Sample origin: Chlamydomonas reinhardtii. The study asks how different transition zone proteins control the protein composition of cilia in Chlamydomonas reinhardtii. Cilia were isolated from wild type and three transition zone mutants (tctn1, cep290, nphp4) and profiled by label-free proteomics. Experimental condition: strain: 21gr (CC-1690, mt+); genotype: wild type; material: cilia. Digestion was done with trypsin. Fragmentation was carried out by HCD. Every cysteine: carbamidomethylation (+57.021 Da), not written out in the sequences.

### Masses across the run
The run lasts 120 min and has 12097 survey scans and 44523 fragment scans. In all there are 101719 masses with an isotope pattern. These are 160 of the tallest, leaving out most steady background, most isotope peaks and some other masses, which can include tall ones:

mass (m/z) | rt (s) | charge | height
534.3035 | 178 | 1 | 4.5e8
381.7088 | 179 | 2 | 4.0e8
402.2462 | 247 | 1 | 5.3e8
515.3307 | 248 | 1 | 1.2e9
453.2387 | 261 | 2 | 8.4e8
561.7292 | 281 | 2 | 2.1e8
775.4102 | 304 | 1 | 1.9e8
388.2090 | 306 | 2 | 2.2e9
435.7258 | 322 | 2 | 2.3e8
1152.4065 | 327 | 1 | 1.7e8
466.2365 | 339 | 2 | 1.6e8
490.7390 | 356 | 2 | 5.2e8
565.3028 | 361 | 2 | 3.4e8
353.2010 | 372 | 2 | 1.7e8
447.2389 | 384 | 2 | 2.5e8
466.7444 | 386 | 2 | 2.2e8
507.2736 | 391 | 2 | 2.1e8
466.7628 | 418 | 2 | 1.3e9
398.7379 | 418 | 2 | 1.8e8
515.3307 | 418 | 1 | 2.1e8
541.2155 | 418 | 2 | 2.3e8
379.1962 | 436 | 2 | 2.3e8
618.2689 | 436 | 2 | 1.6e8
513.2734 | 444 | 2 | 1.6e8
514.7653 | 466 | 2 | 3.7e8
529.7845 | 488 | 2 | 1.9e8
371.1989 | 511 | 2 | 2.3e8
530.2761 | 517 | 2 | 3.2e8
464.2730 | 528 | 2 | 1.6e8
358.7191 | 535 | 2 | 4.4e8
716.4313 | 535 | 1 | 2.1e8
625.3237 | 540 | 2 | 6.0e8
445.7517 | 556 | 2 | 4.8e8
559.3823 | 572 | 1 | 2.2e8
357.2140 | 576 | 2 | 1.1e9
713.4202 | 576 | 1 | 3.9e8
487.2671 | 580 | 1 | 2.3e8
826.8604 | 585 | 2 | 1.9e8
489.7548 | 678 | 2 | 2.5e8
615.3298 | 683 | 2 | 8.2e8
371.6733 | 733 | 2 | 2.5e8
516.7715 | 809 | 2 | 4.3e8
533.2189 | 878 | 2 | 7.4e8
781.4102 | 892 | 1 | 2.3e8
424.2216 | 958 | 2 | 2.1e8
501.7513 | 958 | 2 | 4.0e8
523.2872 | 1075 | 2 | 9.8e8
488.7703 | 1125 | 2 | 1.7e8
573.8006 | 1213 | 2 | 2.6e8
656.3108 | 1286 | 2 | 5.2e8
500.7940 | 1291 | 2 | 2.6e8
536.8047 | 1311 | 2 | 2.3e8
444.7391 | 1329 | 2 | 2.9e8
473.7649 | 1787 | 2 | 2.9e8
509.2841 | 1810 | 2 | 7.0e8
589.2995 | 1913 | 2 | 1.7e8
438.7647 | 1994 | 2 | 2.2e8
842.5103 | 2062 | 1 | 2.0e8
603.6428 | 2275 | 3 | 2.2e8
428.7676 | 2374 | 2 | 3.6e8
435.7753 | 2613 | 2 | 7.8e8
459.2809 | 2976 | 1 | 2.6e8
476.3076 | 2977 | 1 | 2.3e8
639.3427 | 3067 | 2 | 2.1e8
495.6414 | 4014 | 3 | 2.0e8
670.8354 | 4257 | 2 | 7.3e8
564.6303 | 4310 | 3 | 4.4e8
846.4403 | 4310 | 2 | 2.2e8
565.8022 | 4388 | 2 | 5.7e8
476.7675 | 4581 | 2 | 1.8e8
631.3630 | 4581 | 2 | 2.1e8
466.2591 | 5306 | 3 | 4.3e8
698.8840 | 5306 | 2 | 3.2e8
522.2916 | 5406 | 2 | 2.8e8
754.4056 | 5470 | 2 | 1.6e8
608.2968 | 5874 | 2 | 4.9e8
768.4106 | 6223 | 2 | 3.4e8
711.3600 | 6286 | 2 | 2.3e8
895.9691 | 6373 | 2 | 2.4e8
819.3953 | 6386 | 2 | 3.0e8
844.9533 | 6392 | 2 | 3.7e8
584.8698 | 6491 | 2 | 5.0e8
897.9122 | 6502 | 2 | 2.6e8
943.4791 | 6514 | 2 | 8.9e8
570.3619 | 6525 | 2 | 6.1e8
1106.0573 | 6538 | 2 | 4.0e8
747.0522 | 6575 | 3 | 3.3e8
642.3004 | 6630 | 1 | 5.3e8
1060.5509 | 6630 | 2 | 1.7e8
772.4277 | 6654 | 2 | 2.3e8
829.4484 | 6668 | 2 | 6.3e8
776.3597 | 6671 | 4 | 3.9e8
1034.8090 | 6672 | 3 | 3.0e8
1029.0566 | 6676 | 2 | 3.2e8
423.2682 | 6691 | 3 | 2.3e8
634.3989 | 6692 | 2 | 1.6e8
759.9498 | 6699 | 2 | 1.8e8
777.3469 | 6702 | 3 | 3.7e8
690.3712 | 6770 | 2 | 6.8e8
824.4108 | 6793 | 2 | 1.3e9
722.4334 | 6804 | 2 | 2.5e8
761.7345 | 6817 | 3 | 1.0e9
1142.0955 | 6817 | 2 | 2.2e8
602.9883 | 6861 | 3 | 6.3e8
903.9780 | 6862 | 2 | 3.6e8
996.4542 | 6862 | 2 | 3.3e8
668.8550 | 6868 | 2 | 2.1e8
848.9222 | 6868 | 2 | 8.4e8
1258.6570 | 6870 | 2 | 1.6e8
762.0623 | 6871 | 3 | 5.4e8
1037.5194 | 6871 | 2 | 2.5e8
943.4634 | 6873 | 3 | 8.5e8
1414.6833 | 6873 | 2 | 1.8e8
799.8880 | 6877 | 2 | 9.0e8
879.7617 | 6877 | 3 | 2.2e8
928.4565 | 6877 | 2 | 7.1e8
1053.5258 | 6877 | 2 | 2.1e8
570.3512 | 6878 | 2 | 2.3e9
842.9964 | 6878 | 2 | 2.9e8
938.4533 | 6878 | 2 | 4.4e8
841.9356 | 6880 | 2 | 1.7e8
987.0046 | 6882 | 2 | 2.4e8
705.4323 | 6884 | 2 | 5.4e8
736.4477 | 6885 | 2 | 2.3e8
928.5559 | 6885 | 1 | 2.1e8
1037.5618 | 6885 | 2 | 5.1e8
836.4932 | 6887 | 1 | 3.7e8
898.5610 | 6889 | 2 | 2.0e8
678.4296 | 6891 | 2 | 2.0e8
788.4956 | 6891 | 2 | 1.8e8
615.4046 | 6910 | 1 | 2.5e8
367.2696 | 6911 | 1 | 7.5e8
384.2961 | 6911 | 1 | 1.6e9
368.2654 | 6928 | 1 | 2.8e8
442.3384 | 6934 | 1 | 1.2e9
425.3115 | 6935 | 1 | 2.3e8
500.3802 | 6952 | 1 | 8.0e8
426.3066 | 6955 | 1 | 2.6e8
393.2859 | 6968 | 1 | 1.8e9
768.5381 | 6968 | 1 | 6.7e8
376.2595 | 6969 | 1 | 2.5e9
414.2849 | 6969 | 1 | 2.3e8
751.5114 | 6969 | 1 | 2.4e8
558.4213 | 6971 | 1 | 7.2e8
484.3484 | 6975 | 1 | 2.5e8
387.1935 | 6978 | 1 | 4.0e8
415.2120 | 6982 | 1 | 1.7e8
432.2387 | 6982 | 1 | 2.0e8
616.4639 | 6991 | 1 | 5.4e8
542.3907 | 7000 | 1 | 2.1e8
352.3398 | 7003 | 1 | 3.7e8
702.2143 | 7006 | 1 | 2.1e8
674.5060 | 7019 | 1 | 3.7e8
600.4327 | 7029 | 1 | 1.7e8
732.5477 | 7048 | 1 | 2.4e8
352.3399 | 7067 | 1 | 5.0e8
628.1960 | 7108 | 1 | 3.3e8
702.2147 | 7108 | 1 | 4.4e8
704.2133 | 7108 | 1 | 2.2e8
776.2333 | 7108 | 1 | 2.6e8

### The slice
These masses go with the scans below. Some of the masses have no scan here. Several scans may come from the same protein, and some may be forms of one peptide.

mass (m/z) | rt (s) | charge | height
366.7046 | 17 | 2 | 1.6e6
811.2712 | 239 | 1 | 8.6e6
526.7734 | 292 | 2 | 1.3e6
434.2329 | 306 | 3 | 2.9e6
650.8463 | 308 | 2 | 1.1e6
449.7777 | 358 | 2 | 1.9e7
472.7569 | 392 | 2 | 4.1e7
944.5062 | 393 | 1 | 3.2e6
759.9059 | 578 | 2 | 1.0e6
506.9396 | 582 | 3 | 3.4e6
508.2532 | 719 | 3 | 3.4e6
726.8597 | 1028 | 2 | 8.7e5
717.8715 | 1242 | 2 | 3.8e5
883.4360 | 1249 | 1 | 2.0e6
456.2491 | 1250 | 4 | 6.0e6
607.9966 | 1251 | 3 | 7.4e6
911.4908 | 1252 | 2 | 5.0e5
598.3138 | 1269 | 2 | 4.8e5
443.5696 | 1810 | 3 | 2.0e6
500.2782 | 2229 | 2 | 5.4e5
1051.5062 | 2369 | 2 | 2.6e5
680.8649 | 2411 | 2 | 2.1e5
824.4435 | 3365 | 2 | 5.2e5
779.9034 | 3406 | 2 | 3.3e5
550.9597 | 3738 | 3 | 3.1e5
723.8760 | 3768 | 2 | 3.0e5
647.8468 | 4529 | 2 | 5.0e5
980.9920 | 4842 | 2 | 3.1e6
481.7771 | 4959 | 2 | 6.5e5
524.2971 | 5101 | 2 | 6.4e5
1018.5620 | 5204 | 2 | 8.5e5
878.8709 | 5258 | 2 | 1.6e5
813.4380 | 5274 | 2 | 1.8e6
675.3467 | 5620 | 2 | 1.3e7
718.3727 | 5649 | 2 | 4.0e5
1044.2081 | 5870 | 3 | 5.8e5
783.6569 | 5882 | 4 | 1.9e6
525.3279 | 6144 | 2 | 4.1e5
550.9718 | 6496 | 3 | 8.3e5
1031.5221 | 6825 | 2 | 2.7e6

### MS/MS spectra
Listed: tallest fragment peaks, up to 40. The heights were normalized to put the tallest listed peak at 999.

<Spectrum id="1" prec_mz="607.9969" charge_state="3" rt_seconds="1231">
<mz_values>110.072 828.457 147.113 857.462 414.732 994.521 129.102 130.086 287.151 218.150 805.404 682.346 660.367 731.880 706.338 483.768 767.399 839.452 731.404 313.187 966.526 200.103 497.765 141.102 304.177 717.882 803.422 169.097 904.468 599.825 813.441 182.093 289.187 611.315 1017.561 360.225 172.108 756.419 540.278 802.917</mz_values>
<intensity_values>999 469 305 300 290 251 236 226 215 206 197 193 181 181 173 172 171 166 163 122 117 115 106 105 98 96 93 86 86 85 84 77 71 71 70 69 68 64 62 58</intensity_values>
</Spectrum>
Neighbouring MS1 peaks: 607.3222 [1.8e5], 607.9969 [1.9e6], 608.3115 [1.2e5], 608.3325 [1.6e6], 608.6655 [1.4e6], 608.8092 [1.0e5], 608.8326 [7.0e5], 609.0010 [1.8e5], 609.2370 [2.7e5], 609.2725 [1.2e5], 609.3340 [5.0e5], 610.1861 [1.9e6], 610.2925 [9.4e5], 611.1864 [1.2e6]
Proposed sequence: FRPIGGGATHPAGSGVAAAK
Conf.: 0.99
Peaks accounted for: [(147.11, "y1+"), (218.15, "y2+"), (289.19, "y3+"), (360.23, "y4+"), (660.37, "y8+"), (731.40, "y9+"), (828.46, "y10+"), (414.73, "y10++"), (304.18, "b2+"), (756.42, "b8+"), (857.46, "b9+"), (994.52, "b10+"), (497.77, "b10++"), (682.35, "b15++"), (731.88, "b16++"), (767.40, "b17++"), (802.92, "b18++"), (129.10, "y1-H2O+"), (130.09, "y1-NH3+"), (287.15, "b2-NH3+"), (839.45, "b9-H2O+"), (966.53, "a10+"), (141.10, "internal PA-CO"), (169.10, "internal PA"), (313.19, "internal VAAA"), (110.07, "imm H"), (803.42, "b18++ iso1")]

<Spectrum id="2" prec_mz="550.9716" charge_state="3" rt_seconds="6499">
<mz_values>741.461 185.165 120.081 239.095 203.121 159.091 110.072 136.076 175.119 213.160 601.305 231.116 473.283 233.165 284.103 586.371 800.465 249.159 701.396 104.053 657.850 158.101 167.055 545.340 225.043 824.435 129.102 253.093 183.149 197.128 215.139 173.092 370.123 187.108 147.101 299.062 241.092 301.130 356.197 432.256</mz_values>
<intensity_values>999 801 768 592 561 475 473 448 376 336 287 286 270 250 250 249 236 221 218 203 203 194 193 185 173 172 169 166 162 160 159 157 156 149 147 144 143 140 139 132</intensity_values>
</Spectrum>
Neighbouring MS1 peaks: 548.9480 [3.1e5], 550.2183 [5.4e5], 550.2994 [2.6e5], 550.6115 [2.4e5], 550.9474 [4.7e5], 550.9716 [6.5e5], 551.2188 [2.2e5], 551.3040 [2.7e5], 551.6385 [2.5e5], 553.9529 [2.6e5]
Proposed sequence: VLEASCHLPVISGLR
Conf.: 0.85
Lower-ranked matches: none of these 0.15
Peaks accounted for: [(175.12, "y1+"), (432.26, "y4+"), (545.34, "y5+"), (741.46, "y7+"), (213.16, "b2+"), (185.17, "a2+"), (110.07, "imm H")]

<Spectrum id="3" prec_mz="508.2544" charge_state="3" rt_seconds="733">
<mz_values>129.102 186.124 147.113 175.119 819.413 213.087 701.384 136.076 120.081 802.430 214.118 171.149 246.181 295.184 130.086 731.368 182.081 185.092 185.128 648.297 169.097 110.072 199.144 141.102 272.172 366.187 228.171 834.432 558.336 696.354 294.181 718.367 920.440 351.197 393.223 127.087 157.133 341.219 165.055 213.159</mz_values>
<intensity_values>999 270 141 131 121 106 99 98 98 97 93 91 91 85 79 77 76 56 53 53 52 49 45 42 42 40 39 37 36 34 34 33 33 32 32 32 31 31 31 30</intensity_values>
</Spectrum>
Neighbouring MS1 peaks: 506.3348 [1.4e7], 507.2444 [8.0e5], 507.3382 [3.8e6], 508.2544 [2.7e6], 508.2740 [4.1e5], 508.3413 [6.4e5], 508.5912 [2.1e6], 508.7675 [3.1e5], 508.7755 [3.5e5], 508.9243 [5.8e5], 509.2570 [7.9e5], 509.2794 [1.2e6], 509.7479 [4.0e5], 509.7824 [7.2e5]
Proposed sequence: VKPDYSHTGYEVK
Conf.: 0.80
Lower-ranked matches: none of these 0.20
Peaks accounted for: [(147.11, "y1+"), (246.18, "y2+"), (696.35, "y6+"), (920.44, "y8+"), (648.30, "y11++"), (228.17, "b2+"), (129.10, "y1-H2O+"), (130.09, "y1-NH3+"), (110.07, "imm H"), (136.08, "imm Y")]

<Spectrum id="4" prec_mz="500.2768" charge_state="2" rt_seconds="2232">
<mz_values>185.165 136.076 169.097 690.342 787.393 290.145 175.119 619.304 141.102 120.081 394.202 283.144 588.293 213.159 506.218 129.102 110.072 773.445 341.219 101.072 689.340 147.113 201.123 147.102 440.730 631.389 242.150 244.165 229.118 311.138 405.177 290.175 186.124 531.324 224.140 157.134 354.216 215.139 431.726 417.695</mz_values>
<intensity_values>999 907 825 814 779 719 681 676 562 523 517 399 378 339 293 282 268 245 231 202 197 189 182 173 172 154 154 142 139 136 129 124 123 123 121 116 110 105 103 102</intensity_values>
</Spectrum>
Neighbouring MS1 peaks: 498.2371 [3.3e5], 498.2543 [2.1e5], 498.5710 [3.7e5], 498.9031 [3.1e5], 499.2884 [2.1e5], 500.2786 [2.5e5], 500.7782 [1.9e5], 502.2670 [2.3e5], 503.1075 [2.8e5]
Proposed sequence: IVPALTDDR
Conf.: 0.99
Peaks accounted for: [(175.12, "y1+"), (290.15, "y2+"), (405.18, "y3+"), (506.22, "y4+"), (619.30, "y5+"), (690.34, "y6+"), (787.39, "y7+"), (394.20, "y7++"), (213.16, "b2+"), (185.17, "a2+"), (141.10, "internal PA-CO"), (169.10, "internal PA"), (215.14, "internal LT")]

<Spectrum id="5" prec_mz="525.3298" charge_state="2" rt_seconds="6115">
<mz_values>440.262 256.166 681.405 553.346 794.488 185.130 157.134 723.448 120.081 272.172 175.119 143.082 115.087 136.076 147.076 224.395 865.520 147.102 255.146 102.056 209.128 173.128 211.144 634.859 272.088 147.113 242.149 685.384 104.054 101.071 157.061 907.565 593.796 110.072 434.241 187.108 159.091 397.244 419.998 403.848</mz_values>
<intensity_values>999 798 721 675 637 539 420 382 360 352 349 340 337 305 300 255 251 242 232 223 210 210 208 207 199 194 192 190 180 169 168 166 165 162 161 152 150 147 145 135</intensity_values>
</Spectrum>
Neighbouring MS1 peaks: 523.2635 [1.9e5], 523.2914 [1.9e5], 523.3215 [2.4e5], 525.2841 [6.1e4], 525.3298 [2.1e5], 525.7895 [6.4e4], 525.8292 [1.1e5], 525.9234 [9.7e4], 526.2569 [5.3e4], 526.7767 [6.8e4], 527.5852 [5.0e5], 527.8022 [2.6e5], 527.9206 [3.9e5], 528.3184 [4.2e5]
Proposed sequence: AALLQLPAPR
Conf.: 0.99
Peaks accounted for: [(175.12, "y1+"), (272.17, "y2+"), (440.26, "y4+"), (553.35, "y5+"), (681.41, "y6+"), (794.49, "y7+"), (907.57, "y8+"), (143.08, "b2+"), (256.17, "b3+"), (255.15, "y2-NH3+"), (115.09, "a2+"), (157.13, "internal AL-CO"), (185.13, "internal AL"), (211.14, "internal LP"), (242.15, "internal LQ"), (101.07, "imm Q")]

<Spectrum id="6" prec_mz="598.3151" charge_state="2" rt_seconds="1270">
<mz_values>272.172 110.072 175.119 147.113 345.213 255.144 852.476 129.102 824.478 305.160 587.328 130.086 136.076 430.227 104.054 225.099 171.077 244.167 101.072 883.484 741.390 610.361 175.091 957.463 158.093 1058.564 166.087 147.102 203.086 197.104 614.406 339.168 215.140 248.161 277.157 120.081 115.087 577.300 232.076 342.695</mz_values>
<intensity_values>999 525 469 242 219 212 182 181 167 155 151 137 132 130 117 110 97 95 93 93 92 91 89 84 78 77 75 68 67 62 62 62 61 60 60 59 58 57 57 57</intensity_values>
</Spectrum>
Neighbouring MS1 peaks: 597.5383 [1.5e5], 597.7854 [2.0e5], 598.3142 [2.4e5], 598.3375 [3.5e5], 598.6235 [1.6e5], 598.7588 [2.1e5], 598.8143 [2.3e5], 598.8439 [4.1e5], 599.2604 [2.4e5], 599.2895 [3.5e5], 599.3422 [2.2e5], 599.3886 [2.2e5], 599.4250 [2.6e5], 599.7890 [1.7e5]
Proposed sequence: HSNQDLAAALR
Conf.: 0.90
Peaks accounted for: [(175.12, "y1+"), (614.41, "y6+"), (1058.56, "y10+"), (225.10, "b2+"), (158.09, "y1-NH3+"), (197.10, "a2+"), (101.07, "imm Q"), (110.07, "imm H")]

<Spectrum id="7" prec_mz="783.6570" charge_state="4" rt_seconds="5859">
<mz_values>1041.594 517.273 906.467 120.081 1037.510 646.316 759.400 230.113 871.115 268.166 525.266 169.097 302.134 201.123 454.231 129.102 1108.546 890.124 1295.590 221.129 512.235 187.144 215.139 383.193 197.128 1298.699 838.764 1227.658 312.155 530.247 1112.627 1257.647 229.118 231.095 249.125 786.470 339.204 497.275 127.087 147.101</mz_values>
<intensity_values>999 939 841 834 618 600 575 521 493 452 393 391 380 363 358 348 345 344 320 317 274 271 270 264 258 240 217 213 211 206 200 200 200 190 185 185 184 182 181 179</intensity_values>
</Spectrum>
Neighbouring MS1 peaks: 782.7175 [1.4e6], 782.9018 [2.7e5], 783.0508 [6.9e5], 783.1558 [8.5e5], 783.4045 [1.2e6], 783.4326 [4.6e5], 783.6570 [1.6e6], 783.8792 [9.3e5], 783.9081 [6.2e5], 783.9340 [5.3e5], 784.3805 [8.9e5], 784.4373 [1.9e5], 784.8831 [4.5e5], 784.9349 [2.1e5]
Proposed sequence: LTFTGPPNTVRPQPTVKPDYSHTGYEVK isolated at M+2
Conf.: 0.40
Lower-ranked matches: LTFTGPPN[+0.9840]TVRPQPTVKPDYSHTGYEVK isolated at M+1 0.15; none of these 0.45
The extra dalton could be deamidation or an isotope peak.
Peaks accounted for under the best match: [(1295.59, "y11+"), (215.14, "b2+"), (129.10, "y1-H2O+"), (197.13, "b2-H2O+"), (187.14, "a2+"), (120.08, "imm F")]

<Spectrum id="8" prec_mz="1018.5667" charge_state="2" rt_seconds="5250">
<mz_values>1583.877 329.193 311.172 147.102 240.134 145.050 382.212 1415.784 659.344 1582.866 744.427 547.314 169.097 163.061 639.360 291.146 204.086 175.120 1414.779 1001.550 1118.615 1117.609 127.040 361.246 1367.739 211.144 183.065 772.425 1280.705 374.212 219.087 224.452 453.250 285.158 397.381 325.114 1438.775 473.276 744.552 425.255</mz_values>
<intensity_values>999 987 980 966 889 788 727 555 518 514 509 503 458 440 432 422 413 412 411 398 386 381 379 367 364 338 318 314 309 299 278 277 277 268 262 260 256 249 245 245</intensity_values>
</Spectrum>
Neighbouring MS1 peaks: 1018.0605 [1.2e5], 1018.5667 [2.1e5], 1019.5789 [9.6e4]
Proposed sequence: not identified

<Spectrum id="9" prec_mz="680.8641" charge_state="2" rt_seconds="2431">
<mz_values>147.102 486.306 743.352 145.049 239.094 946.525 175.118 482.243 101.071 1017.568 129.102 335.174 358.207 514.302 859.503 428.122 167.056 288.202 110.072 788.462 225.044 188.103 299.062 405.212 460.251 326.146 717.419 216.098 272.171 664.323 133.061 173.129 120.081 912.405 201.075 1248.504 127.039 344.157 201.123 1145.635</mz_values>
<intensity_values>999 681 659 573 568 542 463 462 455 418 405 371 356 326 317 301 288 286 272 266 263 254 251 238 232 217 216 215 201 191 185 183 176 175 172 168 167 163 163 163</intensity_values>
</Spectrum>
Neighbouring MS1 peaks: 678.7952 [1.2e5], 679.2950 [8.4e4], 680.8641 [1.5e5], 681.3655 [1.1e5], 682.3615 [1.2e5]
Proposed sequence: NTQASAATSQLLR
Conf.: 0.99
Peaks accounted for: [(175.12, "y1+"), (288.20, "y2+"), (717.42, "y6+"), (788.46, "y7+"), (859.50, "y8+"), (946.53, "y9+"), (1017.57, "y10+"), (1145.64, "y11+"), (216.10, "b2+"), (344.16, "b3+"), (326.15, "b3-H2O+"), (188.10, "a2+"), (101.07, "imm Q")]

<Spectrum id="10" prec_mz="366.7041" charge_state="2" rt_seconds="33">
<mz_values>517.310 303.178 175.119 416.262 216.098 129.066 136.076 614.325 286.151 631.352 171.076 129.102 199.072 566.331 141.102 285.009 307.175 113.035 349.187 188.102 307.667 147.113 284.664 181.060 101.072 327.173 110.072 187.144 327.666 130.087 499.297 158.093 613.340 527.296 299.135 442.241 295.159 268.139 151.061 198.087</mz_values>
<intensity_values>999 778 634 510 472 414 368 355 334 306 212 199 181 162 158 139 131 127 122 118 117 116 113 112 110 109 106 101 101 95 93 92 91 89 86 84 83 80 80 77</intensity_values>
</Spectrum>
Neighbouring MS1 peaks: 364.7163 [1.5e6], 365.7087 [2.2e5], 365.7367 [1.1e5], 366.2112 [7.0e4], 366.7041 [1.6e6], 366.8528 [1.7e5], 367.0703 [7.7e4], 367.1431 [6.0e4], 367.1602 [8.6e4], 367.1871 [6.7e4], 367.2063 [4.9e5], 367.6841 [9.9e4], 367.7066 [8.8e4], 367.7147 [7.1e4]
Proposed sequence: NTTAAVR
Conf.: 0.50
Lower-ranked matches: NTTLGAR 0.05; none of these 0.45
More than one peptide fits the precursor and some of the fragments.
Peaks accounted for under the best match: [(175.12, "y1+"), (416.26, "y4+"), (517.31, "y5+"), (216.10, "b2+"), (158.09, "y1-NH3+"), (499.30, "y5-H2O+"), (198.09, "b2-H2O+"), (199.07, "b2-NH3+"), (299.14, "b3-H2O+"), (188.10, "a2+")]

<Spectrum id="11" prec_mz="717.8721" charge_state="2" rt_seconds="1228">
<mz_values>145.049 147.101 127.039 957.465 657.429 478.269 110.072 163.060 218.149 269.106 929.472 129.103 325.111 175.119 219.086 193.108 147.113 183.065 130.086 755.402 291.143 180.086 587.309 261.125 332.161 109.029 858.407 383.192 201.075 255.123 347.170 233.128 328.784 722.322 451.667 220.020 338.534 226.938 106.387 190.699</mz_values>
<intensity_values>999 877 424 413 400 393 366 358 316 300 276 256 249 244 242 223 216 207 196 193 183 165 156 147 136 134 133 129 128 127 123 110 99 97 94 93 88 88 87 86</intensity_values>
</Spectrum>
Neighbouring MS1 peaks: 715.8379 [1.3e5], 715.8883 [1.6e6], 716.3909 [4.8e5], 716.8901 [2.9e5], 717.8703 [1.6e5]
Proposed sequence: unknown

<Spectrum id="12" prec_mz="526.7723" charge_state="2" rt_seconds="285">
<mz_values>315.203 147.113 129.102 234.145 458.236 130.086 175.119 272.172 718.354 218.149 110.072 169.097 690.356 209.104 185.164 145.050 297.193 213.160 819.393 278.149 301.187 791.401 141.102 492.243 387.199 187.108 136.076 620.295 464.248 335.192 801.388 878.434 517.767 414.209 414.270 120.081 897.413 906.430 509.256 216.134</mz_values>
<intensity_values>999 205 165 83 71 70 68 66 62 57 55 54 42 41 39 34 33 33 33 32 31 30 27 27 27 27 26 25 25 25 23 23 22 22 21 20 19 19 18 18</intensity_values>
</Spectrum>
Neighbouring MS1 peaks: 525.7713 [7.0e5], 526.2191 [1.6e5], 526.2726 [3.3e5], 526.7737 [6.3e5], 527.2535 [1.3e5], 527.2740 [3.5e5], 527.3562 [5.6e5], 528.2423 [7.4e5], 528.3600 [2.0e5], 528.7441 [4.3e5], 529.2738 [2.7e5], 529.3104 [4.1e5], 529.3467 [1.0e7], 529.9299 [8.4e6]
Proposed sequence: RTEAPYTSK
Conf.: 0.99
Peaks accounted for: [(147.11, "y1+"), (234.15, "y2+"), (335.19, "y3+"), (387.20, "b3+"), (458.24, "b4+"), (278.15, "b5++"), (718.35, "b6+"), (819.39, "b7+"), (906.43, "b8+"), (129.10, "y1-H2O+"), (130.09, "y1-NH3+"), (216.13, "y2-H2O+"), (878.43, "y8-H2O+"), (801.39, "b7-H2O+"), (690.36, "a6+"), (791.40, "a7+"), (517.77, "prec-H2O++"), (136.08, "imm Y")]

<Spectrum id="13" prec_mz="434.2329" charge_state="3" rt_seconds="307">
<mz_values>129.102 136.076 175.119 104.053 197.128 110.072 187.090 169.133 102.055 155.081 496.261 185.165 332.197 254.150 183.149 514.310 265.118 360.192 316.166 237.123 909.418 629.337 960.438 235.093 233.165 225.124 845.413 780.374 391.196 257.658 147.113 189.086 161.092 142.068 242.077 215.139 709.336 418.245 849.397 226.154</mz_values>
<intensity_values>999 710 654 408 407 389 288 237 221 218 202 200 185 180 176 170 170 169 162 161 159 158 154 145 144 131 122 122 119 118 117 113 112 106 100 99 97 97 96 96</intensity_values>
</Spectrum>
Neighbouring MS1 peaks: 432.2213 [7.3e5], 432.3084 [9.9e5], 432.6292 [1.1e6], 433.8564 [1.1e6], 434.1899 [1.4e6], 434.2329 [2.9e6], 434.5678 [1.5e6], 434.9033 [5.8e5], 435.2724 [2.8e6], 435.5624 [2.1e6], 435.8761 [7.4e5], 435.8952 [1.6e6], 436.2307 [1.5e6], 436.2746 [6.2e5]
Proposed sequence: KVLDSEDNRPK
Conf.: 0.90
Peaks accounted for: [(147.11, "y1+"), (514.31, "y4+"), (257.66, "y4++"), (629.34, "y5+"), (845.41, "y7+"), (960.44, "y8+"), (129.10, "y1-H2O+"), (226.15, "y2-H2O+"), (102.06, "imm E")]

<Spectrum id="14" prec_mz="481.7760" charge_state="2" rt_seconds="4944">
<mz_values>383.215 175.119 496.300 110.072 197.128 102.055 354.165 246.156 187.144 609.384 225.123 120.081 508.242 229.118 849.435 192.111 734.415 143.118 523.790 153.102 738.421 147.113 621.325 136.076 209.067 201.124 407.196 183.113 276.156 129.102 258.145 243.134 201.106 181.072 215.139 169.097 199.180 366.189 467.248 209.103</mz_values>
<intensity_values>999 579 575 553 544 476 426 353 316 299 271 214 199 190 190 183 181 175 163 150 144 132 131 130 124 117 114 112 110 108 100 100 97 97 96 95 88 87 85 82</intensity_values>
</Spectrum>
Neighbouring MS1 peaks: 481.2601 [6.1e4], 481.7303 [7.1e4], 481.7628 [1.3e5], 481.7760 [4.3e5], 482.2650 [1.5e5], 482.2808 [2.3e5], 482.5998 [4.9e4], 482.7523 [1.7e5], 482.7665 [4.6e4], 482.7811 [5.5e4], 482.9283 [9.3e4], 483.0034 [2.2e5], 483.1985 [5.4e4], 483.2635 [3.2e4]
Proposed sequence: none found

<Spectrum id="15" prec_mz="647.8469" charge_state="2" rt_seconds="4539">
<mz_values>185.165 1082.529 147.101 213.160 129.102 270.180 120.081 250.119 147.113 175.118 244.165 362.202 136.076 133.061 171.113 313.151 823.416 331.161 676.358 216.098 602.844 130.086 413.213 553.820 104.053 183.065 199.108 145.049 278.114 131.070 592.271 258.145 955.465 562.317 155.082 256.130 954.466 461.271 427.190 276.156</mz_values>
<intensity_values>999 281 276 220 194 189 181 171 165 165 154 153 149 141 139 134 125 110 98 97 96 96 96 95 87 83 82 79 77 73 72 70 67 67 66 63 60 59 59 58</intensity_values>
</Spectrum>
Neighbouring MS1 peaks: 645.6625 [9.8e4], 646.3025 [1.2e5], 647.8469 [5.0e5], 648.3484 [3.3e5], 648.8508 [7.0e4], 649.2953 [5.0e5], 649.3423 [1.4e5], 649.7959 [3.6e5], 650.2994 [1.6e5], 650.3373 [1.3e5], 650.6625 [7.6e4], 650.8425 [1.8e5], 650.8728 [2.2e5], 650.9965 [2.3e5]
Proposed sequence: VIGAMFNTVSQK
Conf.: 0.99
Peaks accounted for: [(147.11, "y1+"), (362.20, "y3+"), (461.27, "y4+"), (562.32, "y5+"), (676.36, "y6+"), (823.42, "y7+"), (954.47, "y8+"), (1082.53, "y10+"), (213.16, "b2+"), (270.18, "b3+"), (129.10, "y1-H2O+"), (130.09, "y1-NH3+"), (258.15, "y2-NH3+"), (185.17, "a2+"), (171.11, "internal IG"), (216.10, "internal NT"), (104.05, "imm M"), (120.08, "imm F"), (955.47, "y8+ iso1")]

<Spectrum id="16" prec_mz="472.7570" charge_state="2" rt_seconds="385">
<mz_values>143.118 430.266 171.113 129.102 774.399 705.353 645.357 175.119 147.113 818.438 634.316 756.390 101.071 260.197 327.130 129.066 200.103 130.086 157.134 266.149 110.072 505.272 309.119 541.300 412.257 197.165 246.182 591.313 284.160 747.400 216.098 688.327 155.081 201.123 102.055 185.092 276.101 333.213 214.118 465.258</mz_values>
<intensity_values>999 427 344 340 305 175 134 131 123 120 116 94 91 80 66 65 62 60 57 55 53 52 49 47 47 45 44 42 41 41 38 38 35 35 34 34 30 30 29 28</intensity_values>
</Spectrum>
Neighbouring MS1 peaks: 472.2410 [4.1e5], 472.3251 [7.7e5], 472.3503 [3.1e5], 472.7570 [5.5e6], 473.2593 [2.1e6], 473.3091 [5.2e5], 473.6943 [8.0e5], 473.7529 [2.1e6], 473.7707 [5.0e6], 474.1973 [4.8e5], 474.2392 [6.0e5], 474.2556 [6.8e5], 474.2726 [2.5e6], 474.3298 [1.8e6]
Proposed sequence: AVESQPSVK
Conf.: 0.99
Peaks accounted for: [(147.11, "y1+"), (246.18, "y2+"), (333.21, "y3+"), (430.27, "y4+"), (645.36, "y6+"), (774.40, "y7+"), (171.11, "b2+"), (129.10, "y1-H2O+"), (130.09, "y1-NH3+"), (412.26, "y4-H2O+"), (541.30, "y5-NH3+"), (756.39, "y7-H2O+"), (143.12, "a2+"), (185.09, "internal PS"), (216.10, "internal SQ"), (266.15, "internal PSV-H2O"), (284.16, "internal PSV"), (101.07, "imm Q"), (102.06, "imm E")]

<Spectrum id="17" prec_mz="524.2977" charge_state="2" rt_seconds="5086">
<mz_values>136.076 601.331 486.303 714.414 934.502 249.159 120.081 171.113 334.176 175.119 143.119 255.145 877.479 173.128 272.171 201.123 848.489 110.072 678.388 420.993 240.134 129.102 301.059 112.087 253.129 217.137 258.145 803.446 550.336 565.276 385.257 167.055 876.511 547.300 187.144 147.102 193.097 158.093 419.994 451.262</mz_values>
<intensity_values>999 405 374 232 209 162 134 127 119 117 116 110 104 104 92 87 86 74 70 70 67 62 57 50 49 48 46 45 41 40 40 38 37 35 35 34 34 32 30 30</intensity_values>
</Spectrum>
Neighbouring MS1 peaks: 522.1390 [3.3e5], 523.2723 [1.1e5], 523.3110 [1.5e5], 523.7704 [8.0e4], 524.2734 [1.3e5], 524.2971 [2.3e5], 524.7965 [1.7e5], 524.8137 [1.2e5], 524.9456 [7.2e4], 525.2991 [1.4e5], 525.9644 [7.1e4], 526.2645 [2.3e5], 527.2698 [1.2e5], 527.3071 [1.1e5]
Proposed sequence: LGYIDTLPR
Conf.: 0.99
Peaks accounted for: [(175.12, "y1+"), (272.17, "y2+"), (385.26, "y3+"), (486.30, "y4+"), (601.33, "y5+"), (714.41, "y6+"), (877.48, "y7+"), (934.50, "y8+"), (171.11, "b2+"), (334.18, "b3+"), (158.09, "y1-NH3+"), (255.15, "y2-NH3+"), (143.12, "a2+"), (112.09, "imm R-NH3"), (136.08, "imm Y")]

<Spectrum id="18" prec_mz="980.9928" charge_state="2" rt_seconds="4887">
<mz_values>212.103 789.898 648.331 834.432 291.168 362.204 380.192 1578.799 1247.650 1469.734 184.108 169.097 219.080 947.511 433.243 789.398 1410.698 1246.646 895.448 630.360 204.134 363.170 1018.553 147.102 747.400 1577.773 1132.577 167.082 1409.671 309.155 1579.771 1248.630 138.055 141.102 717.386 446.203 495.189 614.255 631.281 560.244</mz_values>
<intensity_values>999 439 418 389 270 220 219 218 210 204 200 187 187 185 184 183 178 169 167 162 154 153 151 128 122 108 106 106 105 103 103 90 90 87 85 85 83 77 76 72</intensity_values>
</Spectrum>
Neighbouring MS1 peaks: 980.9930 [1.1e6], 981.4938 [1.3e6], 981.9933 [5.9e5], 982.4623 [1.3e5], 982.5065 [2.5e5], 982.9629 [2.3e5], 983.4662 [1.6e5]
Proposed sequence: ATPNPAYNNALSVGSAAASGK
Conf.: 0.99
Peaks accounted for: [(204.13, "y2+"), (291.17, "y3+"), (362.20, "y4+"), (433.24, "y5+"), (648.33, "y8+"), (747.40, "y9+"), (834.43, "y10+"), (947.51, "y11+"), (1018.55, "y12+"), (1132.58, "y13+"), (1246.65, "y14+"), (1577.77, "y17+"), (789.40, "y17++"), (309.16, "internal PNP"), (380.19, "internal PNPA"), (446.20, "internal NPAY"), (560.24, "internal PAYNN"), (631.28, "internal PAYNNA"), (1247.65, "y14+ iso1")]

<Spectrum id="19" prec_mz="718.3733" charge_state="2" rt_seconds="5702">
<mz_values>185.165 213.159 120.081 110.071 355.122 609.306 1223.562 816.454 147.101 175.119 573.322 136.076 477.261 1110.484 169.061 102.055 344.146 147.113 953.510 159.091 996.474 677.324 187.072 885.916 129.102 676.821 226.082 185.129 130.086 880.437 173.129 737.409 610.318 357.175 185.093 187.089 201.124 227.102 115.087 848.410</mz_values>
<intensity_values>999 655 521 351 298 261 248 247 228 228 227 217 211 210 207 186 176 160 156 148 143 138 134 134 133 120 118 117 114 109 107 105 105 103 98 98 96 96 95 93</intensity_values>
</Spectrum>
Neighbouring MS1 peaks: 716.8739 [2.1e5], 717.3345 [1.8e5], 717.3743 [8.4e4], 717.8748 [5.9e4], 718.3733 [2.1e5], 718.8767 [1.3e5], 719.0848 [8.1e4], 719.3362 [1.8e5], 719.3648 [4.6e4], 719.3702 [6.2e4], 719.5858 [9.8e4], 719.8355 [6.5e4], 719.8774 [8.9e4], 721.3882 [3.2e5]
Proposed sequence: LVLDDYGSPELSK
Conf.: 0.85
Lower-ranked matches: none of these 0.15
Peaks accounted for: [(147.11, "y1+"), (573.32, "y5+"), (880.44, "y8+"), (1110.48, "y10+"), (1223.56, "y11+"), (213.16, "b2+"), (129.10, "y1-H2O+"), (130.09, "y1-NH3+"), (185.17, "a2+"), (344.15, "internal LDD"), (102.06, "imm E"), (136.08, "imm Y")]

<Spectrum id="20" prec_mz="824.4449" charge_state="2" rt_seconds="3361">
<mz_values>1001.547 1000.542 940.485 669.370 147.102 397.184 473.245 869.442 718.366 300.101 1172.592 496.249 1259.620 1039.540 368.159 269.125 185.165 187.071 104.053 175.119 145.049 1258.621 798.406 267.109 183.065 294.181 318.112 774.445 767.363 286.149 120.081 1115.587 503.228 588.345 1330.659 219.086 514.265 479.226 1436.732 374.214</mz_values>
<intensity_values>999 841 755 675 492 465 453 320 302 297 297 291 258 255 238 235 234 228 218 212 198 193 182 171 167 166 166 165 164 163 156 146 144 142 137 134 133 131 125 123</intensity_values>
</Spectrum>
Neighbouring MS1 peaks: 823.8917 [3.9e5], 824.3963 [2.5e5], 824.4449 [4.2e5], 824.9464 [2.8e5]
Proposed sequence: LVPGNQVAAEPVPSNR
Conf.: 0.99
Peaks accounted for: [(175.12, "y1+"), (473.25, "y4+"), (669.37, "y6+"), (798.41, "y7+"), (869.44, "y8+"), (940.49, "y9+"), (1039.54, "y10+"), (718.37, "y14++"), (185.17, "a2+"), (269.13, "internal PGN"), (294.18, "internal PVP"), (397.18, "internal PGNQ"), (496.25, "internal PGNQV")]
Likely also present: EGMASGNPESVTLQAR/2 at m/z 823.89, with b2+ 187.07, b3+ 318.11, y3+ 374.21, y5+ 588.35, y7+ 774.45, y9+ 1000.54

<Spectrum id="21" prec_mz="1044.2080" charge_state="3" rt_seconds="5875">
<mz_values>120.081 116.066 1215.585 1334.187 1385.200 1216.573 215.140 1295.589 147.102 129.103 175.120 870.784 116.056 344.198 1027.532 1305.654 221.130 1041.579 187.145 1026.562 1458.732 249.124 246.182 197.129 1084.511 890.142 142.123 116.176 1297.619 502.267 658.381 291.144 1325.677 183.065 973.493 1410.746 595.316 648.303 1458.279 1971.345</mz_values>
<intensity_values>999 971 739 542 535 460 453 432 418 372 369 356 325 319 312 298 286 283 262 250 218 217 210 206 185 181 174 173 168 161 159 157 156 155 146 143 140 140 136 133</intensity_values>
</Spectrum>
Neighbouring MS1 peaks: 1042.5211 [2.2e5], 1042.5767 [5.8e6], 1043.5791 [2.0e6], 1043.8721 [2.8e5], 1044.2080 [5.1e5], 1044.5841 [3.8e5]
Proposed sequence: LTFTGPPNTVRPQPTVKPDYSHTGYEVK isolated at M+1
Conf.: 0.75
Lower-ranked matches: LTFTGPPN[+0.9840]TVRPQPTVKPDYSHTGYEVK 0.15
The extra dalton could be deamidation or an isotope peak.
Peaks accounted for under the best match: [(246.18, "y2+"), (595.32, "y5+"), (1295.59, "y11+"), (648.30, "y11++"), (973.49, "y17++"), (1334.19, "y24++"), (215.14, "b2+"), (129.10, "y1-H2O+"), (1325.68, "y24-NH3++"), (197.13, "b2-H2O+"), (344.20, "b3-H2O+"), (502.27, "b5-H2O+"), (187.15, "a2+"), (120.08, "imm F")]

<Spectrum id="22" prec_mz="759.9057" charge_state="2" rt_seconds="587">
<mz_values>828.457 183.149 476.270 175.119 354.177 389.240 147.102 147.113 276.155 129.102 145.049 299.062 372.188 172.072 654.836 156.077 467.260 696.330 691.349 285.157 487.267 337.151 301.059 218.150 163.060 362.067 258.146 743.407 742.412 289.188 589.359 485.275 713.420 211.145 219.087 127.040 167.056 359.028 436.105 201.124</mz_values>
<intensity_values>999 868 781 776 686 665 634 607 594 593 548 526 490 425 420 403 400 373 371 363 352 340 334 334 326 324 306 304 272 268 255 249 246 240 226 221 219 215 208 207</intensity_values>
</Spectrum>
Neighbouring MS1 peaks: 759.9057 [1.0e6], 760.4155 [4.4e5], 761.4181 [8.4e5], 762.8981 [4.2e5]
Against scan 1, this peptide measures about 303.17 Da lighter. Recurring here: scan 1's y1+, y2+, y3+ and y10+. Shifted by that mass: that scan's b10+ to 691.35 (b8+ here).
Proposed sequence: PIGGGATHPAGSGVAAAK
Conf.: 0.90
Peaks accounted for: [(147.11, "y1+"), (218.15, "y2+"), (289.19, "y3+"), (828.46, "y10+"), (654.84, "y16++"), (211.15, "b2+"), (691.35, "b8+"), (129.10, "y1-H2O+"), (201.12, "y2-NH3+"), (183.15, "a2+"), (172.07, "internal GGG"), (285.16, "internal IGGG")]

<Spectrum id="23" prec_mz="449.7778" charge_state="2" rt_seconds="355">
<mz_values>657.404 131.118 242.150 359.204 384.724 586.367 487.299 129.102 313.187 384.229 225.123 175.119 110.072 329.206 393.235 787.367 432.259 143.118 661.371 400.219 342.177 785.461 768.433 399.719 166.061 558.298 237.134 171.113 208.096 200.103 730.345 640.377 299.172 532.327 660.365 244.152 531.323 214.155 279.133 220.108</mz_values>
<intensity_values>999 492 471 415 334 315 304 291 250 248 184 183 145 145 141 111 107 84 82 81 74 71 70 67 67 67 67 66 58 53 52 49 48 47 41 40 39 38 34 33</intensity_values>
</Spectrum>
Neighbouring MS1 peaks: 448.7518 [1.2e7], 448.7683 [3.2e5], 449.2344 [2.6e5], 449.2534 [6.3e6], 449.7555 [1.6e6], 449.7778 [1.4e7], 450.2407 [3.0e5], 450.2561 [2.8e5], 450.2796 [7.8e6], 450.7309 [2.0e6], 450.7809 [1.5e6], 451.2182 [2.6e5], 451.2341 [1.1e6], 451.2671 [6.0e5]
Proposed sequence: LQAVKPSR
Conf.: 0.99
Peaks accounted for: [(175.12, "y1+"), (359.20, "y3+"), (487.30, "y4+"), (244.15, "y4++"), (586.37, "y5+"), (657.40, "y6+"), (329.21, "y6++"), (785.46, "y7+"), (393.24, "y7++"), (242.15, "b2+"), (313.19, "b3+"), (342.18, "y3-NH3+"), (640.38, "y6-NH3+"), (768.43, "y7-NH3+"), (384.23, "y7-H2O++"), (384.72, "y7-NH3++"), (225.12, "b2-NH3+"), (214.16, "a2+"), (143.12, "internal AV-CO"), (171.11, "internal AV"), (200.10, "internal QA"), (299.17, "internal QAV")]

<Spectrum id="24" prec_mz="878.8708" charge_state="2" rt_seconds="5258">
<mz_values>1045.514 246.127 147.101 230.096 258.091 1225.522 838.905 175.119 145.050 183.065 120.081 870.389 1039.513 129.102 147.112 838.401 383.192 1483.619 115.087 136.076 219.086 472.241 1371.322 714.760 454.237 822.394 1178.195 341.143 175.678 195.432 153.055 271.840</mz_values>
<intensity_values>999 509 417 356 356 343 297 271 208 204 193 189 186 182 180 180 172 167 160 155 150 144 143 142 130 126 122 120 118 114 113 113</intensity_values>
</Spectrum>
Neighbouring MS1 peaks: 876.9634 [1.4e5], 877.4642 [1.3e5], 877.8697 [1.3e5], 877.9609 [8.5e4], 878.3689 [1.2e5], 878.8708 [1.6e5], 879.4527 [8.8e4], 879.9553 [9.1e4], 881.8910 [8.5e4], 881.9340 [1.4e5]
Proposed sequence: no reliable match

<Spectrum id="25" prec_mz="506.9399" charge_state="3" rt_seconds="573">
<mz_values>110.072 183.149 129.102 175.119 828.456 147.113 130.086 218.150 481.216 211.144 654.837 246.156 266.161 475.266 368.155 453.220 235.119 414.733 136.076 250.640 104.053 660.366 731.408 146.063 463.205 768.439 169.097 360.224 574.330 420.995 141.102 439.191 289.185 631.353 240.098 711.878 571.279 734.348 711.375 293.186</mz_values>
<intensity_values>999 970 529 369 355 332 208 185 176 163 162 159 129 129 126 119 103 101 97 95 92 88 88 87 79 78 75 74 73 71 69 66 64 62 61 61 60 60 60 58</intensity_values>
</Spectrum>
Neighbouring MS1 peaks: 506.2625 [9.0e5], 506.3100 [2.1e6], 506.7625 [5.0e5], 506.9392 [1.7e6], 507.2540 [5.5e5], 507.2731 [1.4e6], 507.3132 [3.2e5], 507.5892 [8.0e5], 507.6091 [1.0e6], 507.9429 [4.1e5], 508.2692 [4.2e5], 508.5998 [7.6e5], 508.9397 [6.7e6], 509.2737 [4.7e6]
The same neutral mass as scan 22, at another charge and at about the same time. Shared peaks include scan 22's b2+, y1+, y2+, y3+, y10+ and y16++.
Proposed sequence: PIGGGATHPAGSGVAAAK
Conf.: 0.99
Peaks accounted for: [(147.11, "y1+"), (218.15, "y2+"), (289.19, "y3+"), (360.22, "y4+"), (660.37, "y8+"), (731.41, "y9+"), (828.46, "y10+"), (414.73, "y10++"), (654.84, "y16++"), (711.38, "y17++"), (211.14, "b2+"), (129.10, "y1-H2O+"), (130.09, "y1-NH3+"), (183.15, "a2+"), (141.10, "internal PA-CO"), (169.10, "internal PA"), (235.12, "internal HP"), (110.07, "imm H"), (711.88, "y17++ iso1")]

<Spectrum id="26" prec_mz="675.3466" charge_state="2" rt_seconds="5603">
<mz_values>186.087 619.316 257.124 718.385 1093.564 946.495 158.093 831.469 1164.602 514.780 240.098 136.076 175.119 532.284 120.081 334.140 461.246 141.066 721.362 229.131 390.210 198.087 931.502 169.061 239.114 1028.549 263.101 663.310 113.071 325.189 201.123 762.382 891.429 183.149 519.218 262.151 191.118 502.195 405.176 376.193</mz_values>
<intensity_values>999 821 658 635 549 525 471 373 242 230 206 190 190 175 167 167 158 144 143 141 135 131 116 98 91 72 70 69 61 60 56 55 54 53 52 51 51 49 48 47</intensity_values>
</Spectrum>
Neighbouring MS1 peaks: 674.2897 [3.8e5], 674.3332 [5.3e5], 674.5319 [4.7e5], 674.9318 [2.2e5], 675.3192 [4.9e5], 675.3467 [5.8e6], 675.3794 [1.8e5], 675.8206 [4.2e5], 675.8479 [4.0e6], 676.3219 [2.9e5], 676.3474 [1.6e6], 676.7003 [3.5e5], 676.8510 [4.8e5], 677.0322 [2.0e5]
Proposed sequence: unidentified

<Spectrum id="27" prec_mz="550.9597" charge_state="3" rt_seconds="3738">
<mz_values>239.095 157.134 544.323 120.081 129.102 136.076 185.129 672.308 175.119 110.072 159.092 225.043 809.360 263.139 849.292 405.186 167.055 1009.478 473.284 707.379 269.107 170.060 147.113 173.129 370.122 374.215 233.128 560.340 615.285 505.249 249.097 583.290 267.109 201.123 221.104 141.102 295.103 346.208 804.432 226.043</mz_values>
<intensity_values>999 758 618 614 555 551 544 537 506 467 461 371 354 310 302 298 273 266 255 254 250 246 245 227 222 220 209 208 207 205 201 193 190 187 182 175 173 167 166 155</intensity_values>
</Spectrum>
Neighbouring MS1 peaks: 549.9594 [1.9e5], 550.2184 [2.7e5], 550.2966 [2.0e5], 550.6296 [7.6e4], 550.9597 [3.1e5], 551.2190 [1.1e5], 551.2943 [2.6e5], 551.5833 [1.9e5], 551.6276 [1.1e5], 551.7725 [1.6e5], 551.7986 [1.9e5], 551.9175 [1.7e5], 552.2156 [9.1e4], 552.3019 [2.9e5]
Proposed sequence: LASTLGVSLHGPNNDR
Conf.: 0.90
Peaks accounted for: [(175.12, "y1+"), (615.29, "y5+"), (672.31, "y6+"), (809.36, "y7+"), (405.19, "y7++"), (1009.48, "y9+"), (505.25, "y9++"), (583.29, "y11++"), (185.13, "b2+"), (157.13, "a2+"), (110.07, "imm H")]
Likely also present: MHMDGYNPYAVAQR/3 at m/z 551.58, with b2+ 269.11, y3+ 374.22, y4+ 473.28, y5+ 544.32, y7+ 804.43

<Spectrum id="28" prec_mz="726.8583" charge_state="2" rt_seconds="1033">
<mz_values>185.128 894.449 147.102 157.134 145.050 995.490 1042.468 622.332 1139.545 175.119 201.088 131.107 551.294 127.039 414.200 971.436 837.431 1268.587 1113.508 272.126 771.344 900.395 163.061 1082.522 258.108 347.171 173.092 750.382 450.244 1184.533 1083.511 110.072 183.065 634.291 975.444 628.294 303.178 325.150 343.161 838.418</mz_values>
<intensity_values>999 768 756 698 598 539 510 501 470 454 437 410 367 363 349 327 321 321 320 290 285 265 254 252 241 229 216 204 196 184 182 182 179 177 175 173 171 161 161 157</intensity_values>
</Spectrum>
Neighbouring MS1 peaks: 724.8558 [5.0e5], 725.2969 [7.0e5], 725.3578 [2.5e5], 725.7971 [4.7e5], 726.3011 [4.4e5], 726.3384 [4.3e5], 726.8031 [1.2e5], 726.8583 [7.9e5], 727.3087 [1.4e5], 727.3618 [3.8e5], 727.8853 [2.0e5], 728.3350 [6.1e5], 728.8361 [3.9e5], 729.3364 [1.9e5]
Proposed sequence: IAEGSTGSQATFQR
Conf.: 0.99
Peaks accounted for: [(175.12, "y1+"), (303.18, "y2+"), (450.24, "y3+"), (551.29, "y4+"), (622.33, "y5+"), (894.45, "y8+"), (995.49, "y9+"), (1082.52, "y10+"), (1139.55, "y11+"), (1268.59, "y12+"), (185.13, "b2+"), (157.13, "a2+"), (173.09, "internal AT"), (201.09, "internal AE"), (258.11, "internal AEG")]

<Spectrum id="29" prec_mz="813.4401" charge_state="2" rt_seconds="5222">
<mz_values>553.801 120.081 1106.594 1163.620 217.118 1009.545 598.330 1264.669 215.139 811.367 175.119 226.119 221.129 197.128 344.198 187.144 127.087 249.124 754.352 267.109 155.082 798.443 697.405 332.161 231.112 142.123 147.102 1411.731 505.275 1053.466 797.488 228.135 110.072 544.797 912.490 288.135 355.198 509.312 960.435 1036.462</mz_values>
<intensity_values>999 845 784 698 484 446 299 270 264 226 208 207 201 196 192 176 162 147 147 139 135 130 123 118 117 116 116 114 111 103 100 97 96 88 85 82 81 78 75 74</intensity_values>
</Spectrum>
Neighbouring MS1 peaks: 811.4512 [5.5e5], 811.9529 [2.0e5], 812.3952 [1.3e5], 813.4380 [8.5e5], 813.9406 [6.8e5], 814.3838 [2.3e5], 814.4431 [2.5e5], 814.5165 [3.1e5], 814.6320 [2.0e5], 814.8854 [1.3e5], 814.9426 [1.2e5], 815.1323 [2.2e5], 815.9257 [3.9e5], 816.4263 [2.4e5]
Proposed sequence: LTFTGPPNTVRPQPT
Conf.: 0.99
Peaks accounted for: [(217.12, "y2+"), (598.33, "y5+"), (697.41, "y6+"), (798.44, "y7+"), (912.49, "y8+"), (1009.55, "y9+"), (505.28, "y9++"), (1106.59, "y10+"), (553.80, "y10++"), (1163.62, "y11+"), (1264.67, "y12+"), (1411.73, "y13+"), (215.14, "b2+"), (544.80, "y10-H2O++"), (197.13, "b2-H2O+"), (344.20, "b3-H2O+"), (187.14, "a2+"), (127.09, "internal GP-CO"), (155.08, "internal GP"), (221.13, "internal TF-CO"), (226.12, "internal PQ"), (231.11, "internal TF-H2O"), (249.12, "internal TF"), (120.08, "imm F")]

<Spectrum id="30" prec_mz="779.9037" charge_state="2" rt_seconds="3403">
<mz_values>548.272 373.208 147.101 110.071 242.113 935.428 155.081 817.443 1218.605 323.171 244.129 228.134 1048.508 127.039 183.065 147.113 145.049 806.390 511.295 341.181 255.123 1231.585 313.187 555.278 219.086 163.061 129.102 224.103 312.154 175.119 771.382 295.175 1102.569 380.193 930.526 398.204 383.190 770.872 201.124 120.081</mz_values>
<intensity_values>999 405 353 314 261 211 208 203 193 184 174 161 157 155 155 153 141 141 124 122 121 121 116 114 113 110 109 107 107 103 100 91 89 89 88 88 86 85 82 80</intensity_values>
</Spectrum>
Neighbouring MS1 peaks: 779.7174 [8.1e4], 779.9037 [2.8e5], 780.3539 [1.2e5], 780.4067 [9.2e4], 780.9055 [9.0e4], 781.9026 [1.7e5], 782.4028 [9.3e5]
Proposed sequence: PGSVGLLEGSSTTPEK
Conf.: 0.99
Peaks accounted for: [(147.11, "y1+"), (373.21, "y3+"), (806.39, "y8+"), (935.43, "y9+"), (1048.51, "y10+"), (1218.61, "y12+"), (155.08, "b2+"), (242.11, "b3+"), (341.18, "b4+"), (398.20, "b5+"), (511.30, "b6+"), (129.10, "y1-H2O+"), (224.10, "b3-H2O+"), (323.17, "b4-H2O+"), (380.19, "b5-H2O+"), (313.19, "a4+"), (771.38, "prec-NH3++"), (244.13, "internal GSV")]

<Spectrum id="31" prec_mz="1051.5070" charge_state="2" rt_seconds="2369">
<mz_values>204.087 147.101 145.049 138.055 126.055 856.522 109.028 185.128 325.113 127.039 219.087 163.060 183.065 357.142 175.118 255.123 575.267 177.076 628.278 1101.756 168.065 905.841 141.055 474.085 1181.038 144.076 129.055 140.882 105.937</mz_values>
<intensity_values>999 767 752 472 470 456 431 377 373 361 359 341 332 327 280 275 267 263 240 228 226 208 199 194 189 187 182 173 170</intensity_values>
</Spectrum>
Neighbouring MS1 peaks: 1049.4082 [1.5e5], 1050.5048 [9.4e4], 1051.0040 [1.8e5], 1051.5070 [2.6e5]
Proposed sequence: unassigned

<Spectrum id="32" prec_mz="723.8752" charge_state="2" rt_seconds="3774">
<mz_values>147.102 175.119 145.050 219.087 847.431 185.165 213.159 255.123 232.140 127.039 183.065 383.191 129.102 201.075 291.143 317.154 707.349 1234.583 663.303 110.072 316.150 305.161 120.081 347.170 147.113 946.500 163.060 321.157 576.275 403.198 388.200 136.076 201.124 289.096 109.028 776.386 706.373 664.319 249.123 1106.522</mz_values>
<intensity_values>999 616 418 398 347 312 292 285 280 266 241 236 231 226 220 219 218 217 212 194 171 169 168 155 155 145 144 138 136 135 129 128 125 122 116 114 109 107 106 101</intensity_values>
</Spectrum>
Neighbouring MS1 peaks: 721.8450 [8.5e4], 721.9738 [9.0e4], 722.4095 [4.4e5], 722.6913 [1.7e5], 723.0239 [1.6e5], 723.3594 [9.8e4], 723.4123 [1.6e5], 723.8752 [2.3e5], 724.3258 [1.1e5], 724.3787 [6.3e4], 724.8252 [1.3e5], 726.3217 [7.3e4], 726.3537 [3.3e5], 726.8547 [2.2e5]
Proposed sequence: VLAGCVALSGTADGR
Conf.: 0.99
Peaks accounted for: [(175.12, "y1+"), (232.14, "y2+"), (347.17, "y3+"), (576.28, "y6+"), (663.30, "y7+"), (776.39, "y8+"), (847.43, "y9+"), (946.50, "y10+"), (1106.52, "y11+"), (1234.58, "y13+"), (213.16, "b2+"), (185.17, "a2+"), (289.10, "internal AGC")]

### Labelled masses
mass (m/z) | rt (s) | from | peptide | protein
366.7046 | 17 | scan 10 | NTTAAVR (only a guess) | -
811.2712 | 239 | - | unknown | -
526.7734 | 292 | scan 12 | RTEAPYTSK | FAM194 C-terminal domain-containing protein (A0A2K3DJ50)
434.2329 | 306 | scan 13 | KVLDSEDNRPK | YPTC6
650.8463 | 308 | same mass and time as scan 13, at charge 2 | KVLDSEDNRPK | YPTC6
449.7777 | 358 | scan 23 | LQAVKPSR | Uncharacterized protein (A0A2K3D8F0)
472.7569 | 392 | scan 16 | AVESQPSVK | Uncharacterized protein (A0A2K3D8F0)
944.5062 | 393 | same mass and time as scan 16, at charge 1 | AVESQPSVK | Uncharacterized protein (A0A2K3D8F0)
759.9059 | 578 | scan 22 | PIGGGATHPAGSGVAAAK | Uncharacterized protein (A0A2K3D8F0)
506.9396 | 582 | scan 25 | PIGGGATHPAGSGVAAAK | Uncharacterized protein (A0A2K3D8F0)
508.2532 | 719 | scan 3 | VKPDYSHTGYEVK (uncertain) | Uncharacterized protein (A0A2K3D8F0), if the peptide is right
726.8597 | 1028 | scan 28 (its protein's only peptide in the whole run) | IAEGSTGSQATFQR | V-type proton ATPase subunit G (A8JC42) (rests on one peptide)
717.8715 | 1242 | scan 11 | unknown | -
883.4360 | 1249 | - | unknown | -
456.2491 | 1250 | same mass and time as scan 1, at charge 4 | FRPIGGGATHPAGSGVAAAK | Uncharacterized protein (A0A2K3D8F0)
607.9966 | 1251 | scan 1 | FRPIGGGATHPAGSGVAAAK | Uncharacterized protein (A0A2K3D8F0)
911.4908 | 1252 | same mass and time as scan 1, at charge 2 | FRPIGGGATHPAGSGVAAAK | Uncharacterized protein (A0A2K3D8F0)
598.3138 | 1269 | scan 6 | HSNQDLAAALR | Uncharacterized protein (A0A2K3DT41)
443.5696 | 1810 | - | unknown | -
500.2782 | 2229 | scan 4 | IVPALTDDR | ATP-dependent (S)-NAD(P)H-hydrate dehydratase (A0A2K3DLX4)
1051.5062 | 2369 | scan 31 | unknown | -
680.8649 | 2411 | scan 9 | NTQASAATSQLLR | Uncharacterized protein (A0A2K3DT41)
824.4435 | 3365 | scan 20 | LVPGNQVAAEPVPSNR | Guanylate cyclase domain-containing protein (A0A2K3E6N8)
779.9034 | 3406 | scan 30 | PGSVGLLEGSSTTPEK | EF-hand domain-containing protein (A0A2K3DR30)
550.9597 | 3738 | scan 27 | LASTLGVSLHGPNNDR | ATP-dependent (S)-NAD(P)H-hydrate dehydratase (A0A2K3DLX4)
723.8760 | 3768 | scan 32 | VLAGCVALSGTADGR | EF-hand domain-containing protein (A0A2K3DR30)
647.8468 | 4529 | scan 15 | VIGAMFNTVSQK | UDP-glucose 6-dehydrogenase (A8J914)
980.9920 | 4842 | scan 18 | ATPNPAYNNALSVGSAAASGK | Uncharacterized protein (A0A2K3D8F0)
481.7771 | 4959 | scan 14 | unknown | -
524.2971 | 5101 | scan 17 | LGYIDTLPR | FAM194 C-terminal domain-containing protein (A0A2K3DJ50)
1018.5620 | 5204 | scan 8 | unknown | -
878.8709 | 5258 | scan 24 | unknown | -
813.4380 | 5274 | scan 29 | LTFTGPPNTVRPQPT | Uncharacterized protein (A0A2K3D8F0)
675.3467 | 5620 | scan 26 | unknown | -
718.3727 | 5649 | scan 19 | LVLDDYGSPELSK | FAM194 C-terminal domain-containing protein (A0A2K3DJ50)
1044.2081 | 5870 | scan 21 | LTFTGPPNTVRPQPTVKPDYSHTGYEVK isolated at M+1 (uncertain) | Uncharacterized protein (A0A2K3D8F0)
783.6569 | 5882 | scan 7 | LTFTGPPNTVRPQPTVKPDYSHTGYEVK isolated at M+2 (only a guess) | Uncharacterized protein (A0A2K3D8F0), if the peptide is right
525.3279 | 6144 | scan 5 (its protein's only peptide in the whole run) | AALLQLPAPR | Uncharacterized protein (A0A2K3E7S9) (rests on one peptide)
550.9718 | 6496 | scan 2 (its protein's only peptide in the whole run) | VLEASCHLPVISGLR | PNPLA domain-containing protein (A0A2K3DXB5) (rests on one peptide)
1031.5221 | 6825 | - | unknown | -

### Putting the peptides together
- Scans 1, 16, 18, 21, 22, 23, 25 and 29: 7 peptides of Uncharacterized protein (CHLRE_11g477100v5, A0A2K3D8F0). These scans cover residues 351-378, 397-417, 448-455, 479-498 and 536-544 of its 574 residues. Scans 3 and 7 may belong here too.
- Scans 4 and 27: 2 peptides of ATP-dependent (S)-NAD(P)H-hydrate dehydratase (CHLRE_06g250500v5, A0A2K3DLX4). These scans cover residues 46-54 and 236-251 of its 418 residues.
- Scans 6 and 9: 2 peptides of Uncharacterized protein (CHLRE_05g239600v5, A0A2K3DT41). These scans cover residues 355-367 and 402-412 of its 608 residues.
- Scans 12, 17 and 19: 3 peptides of FAM194 C-terminal domain-containing protein (CHLRE_07g322550v5, A0A2K3DJ50). These scans cover residues 129-137, 210-218 and 257-269 of its 449 residues.
- Scans 30 and 32: 2 peptides of EF-hand domain-containing protein (CHLRE_06g302200v5, A0A2K3DR30). These scans cover residues 244-259 and 272-286 of its 881 residues.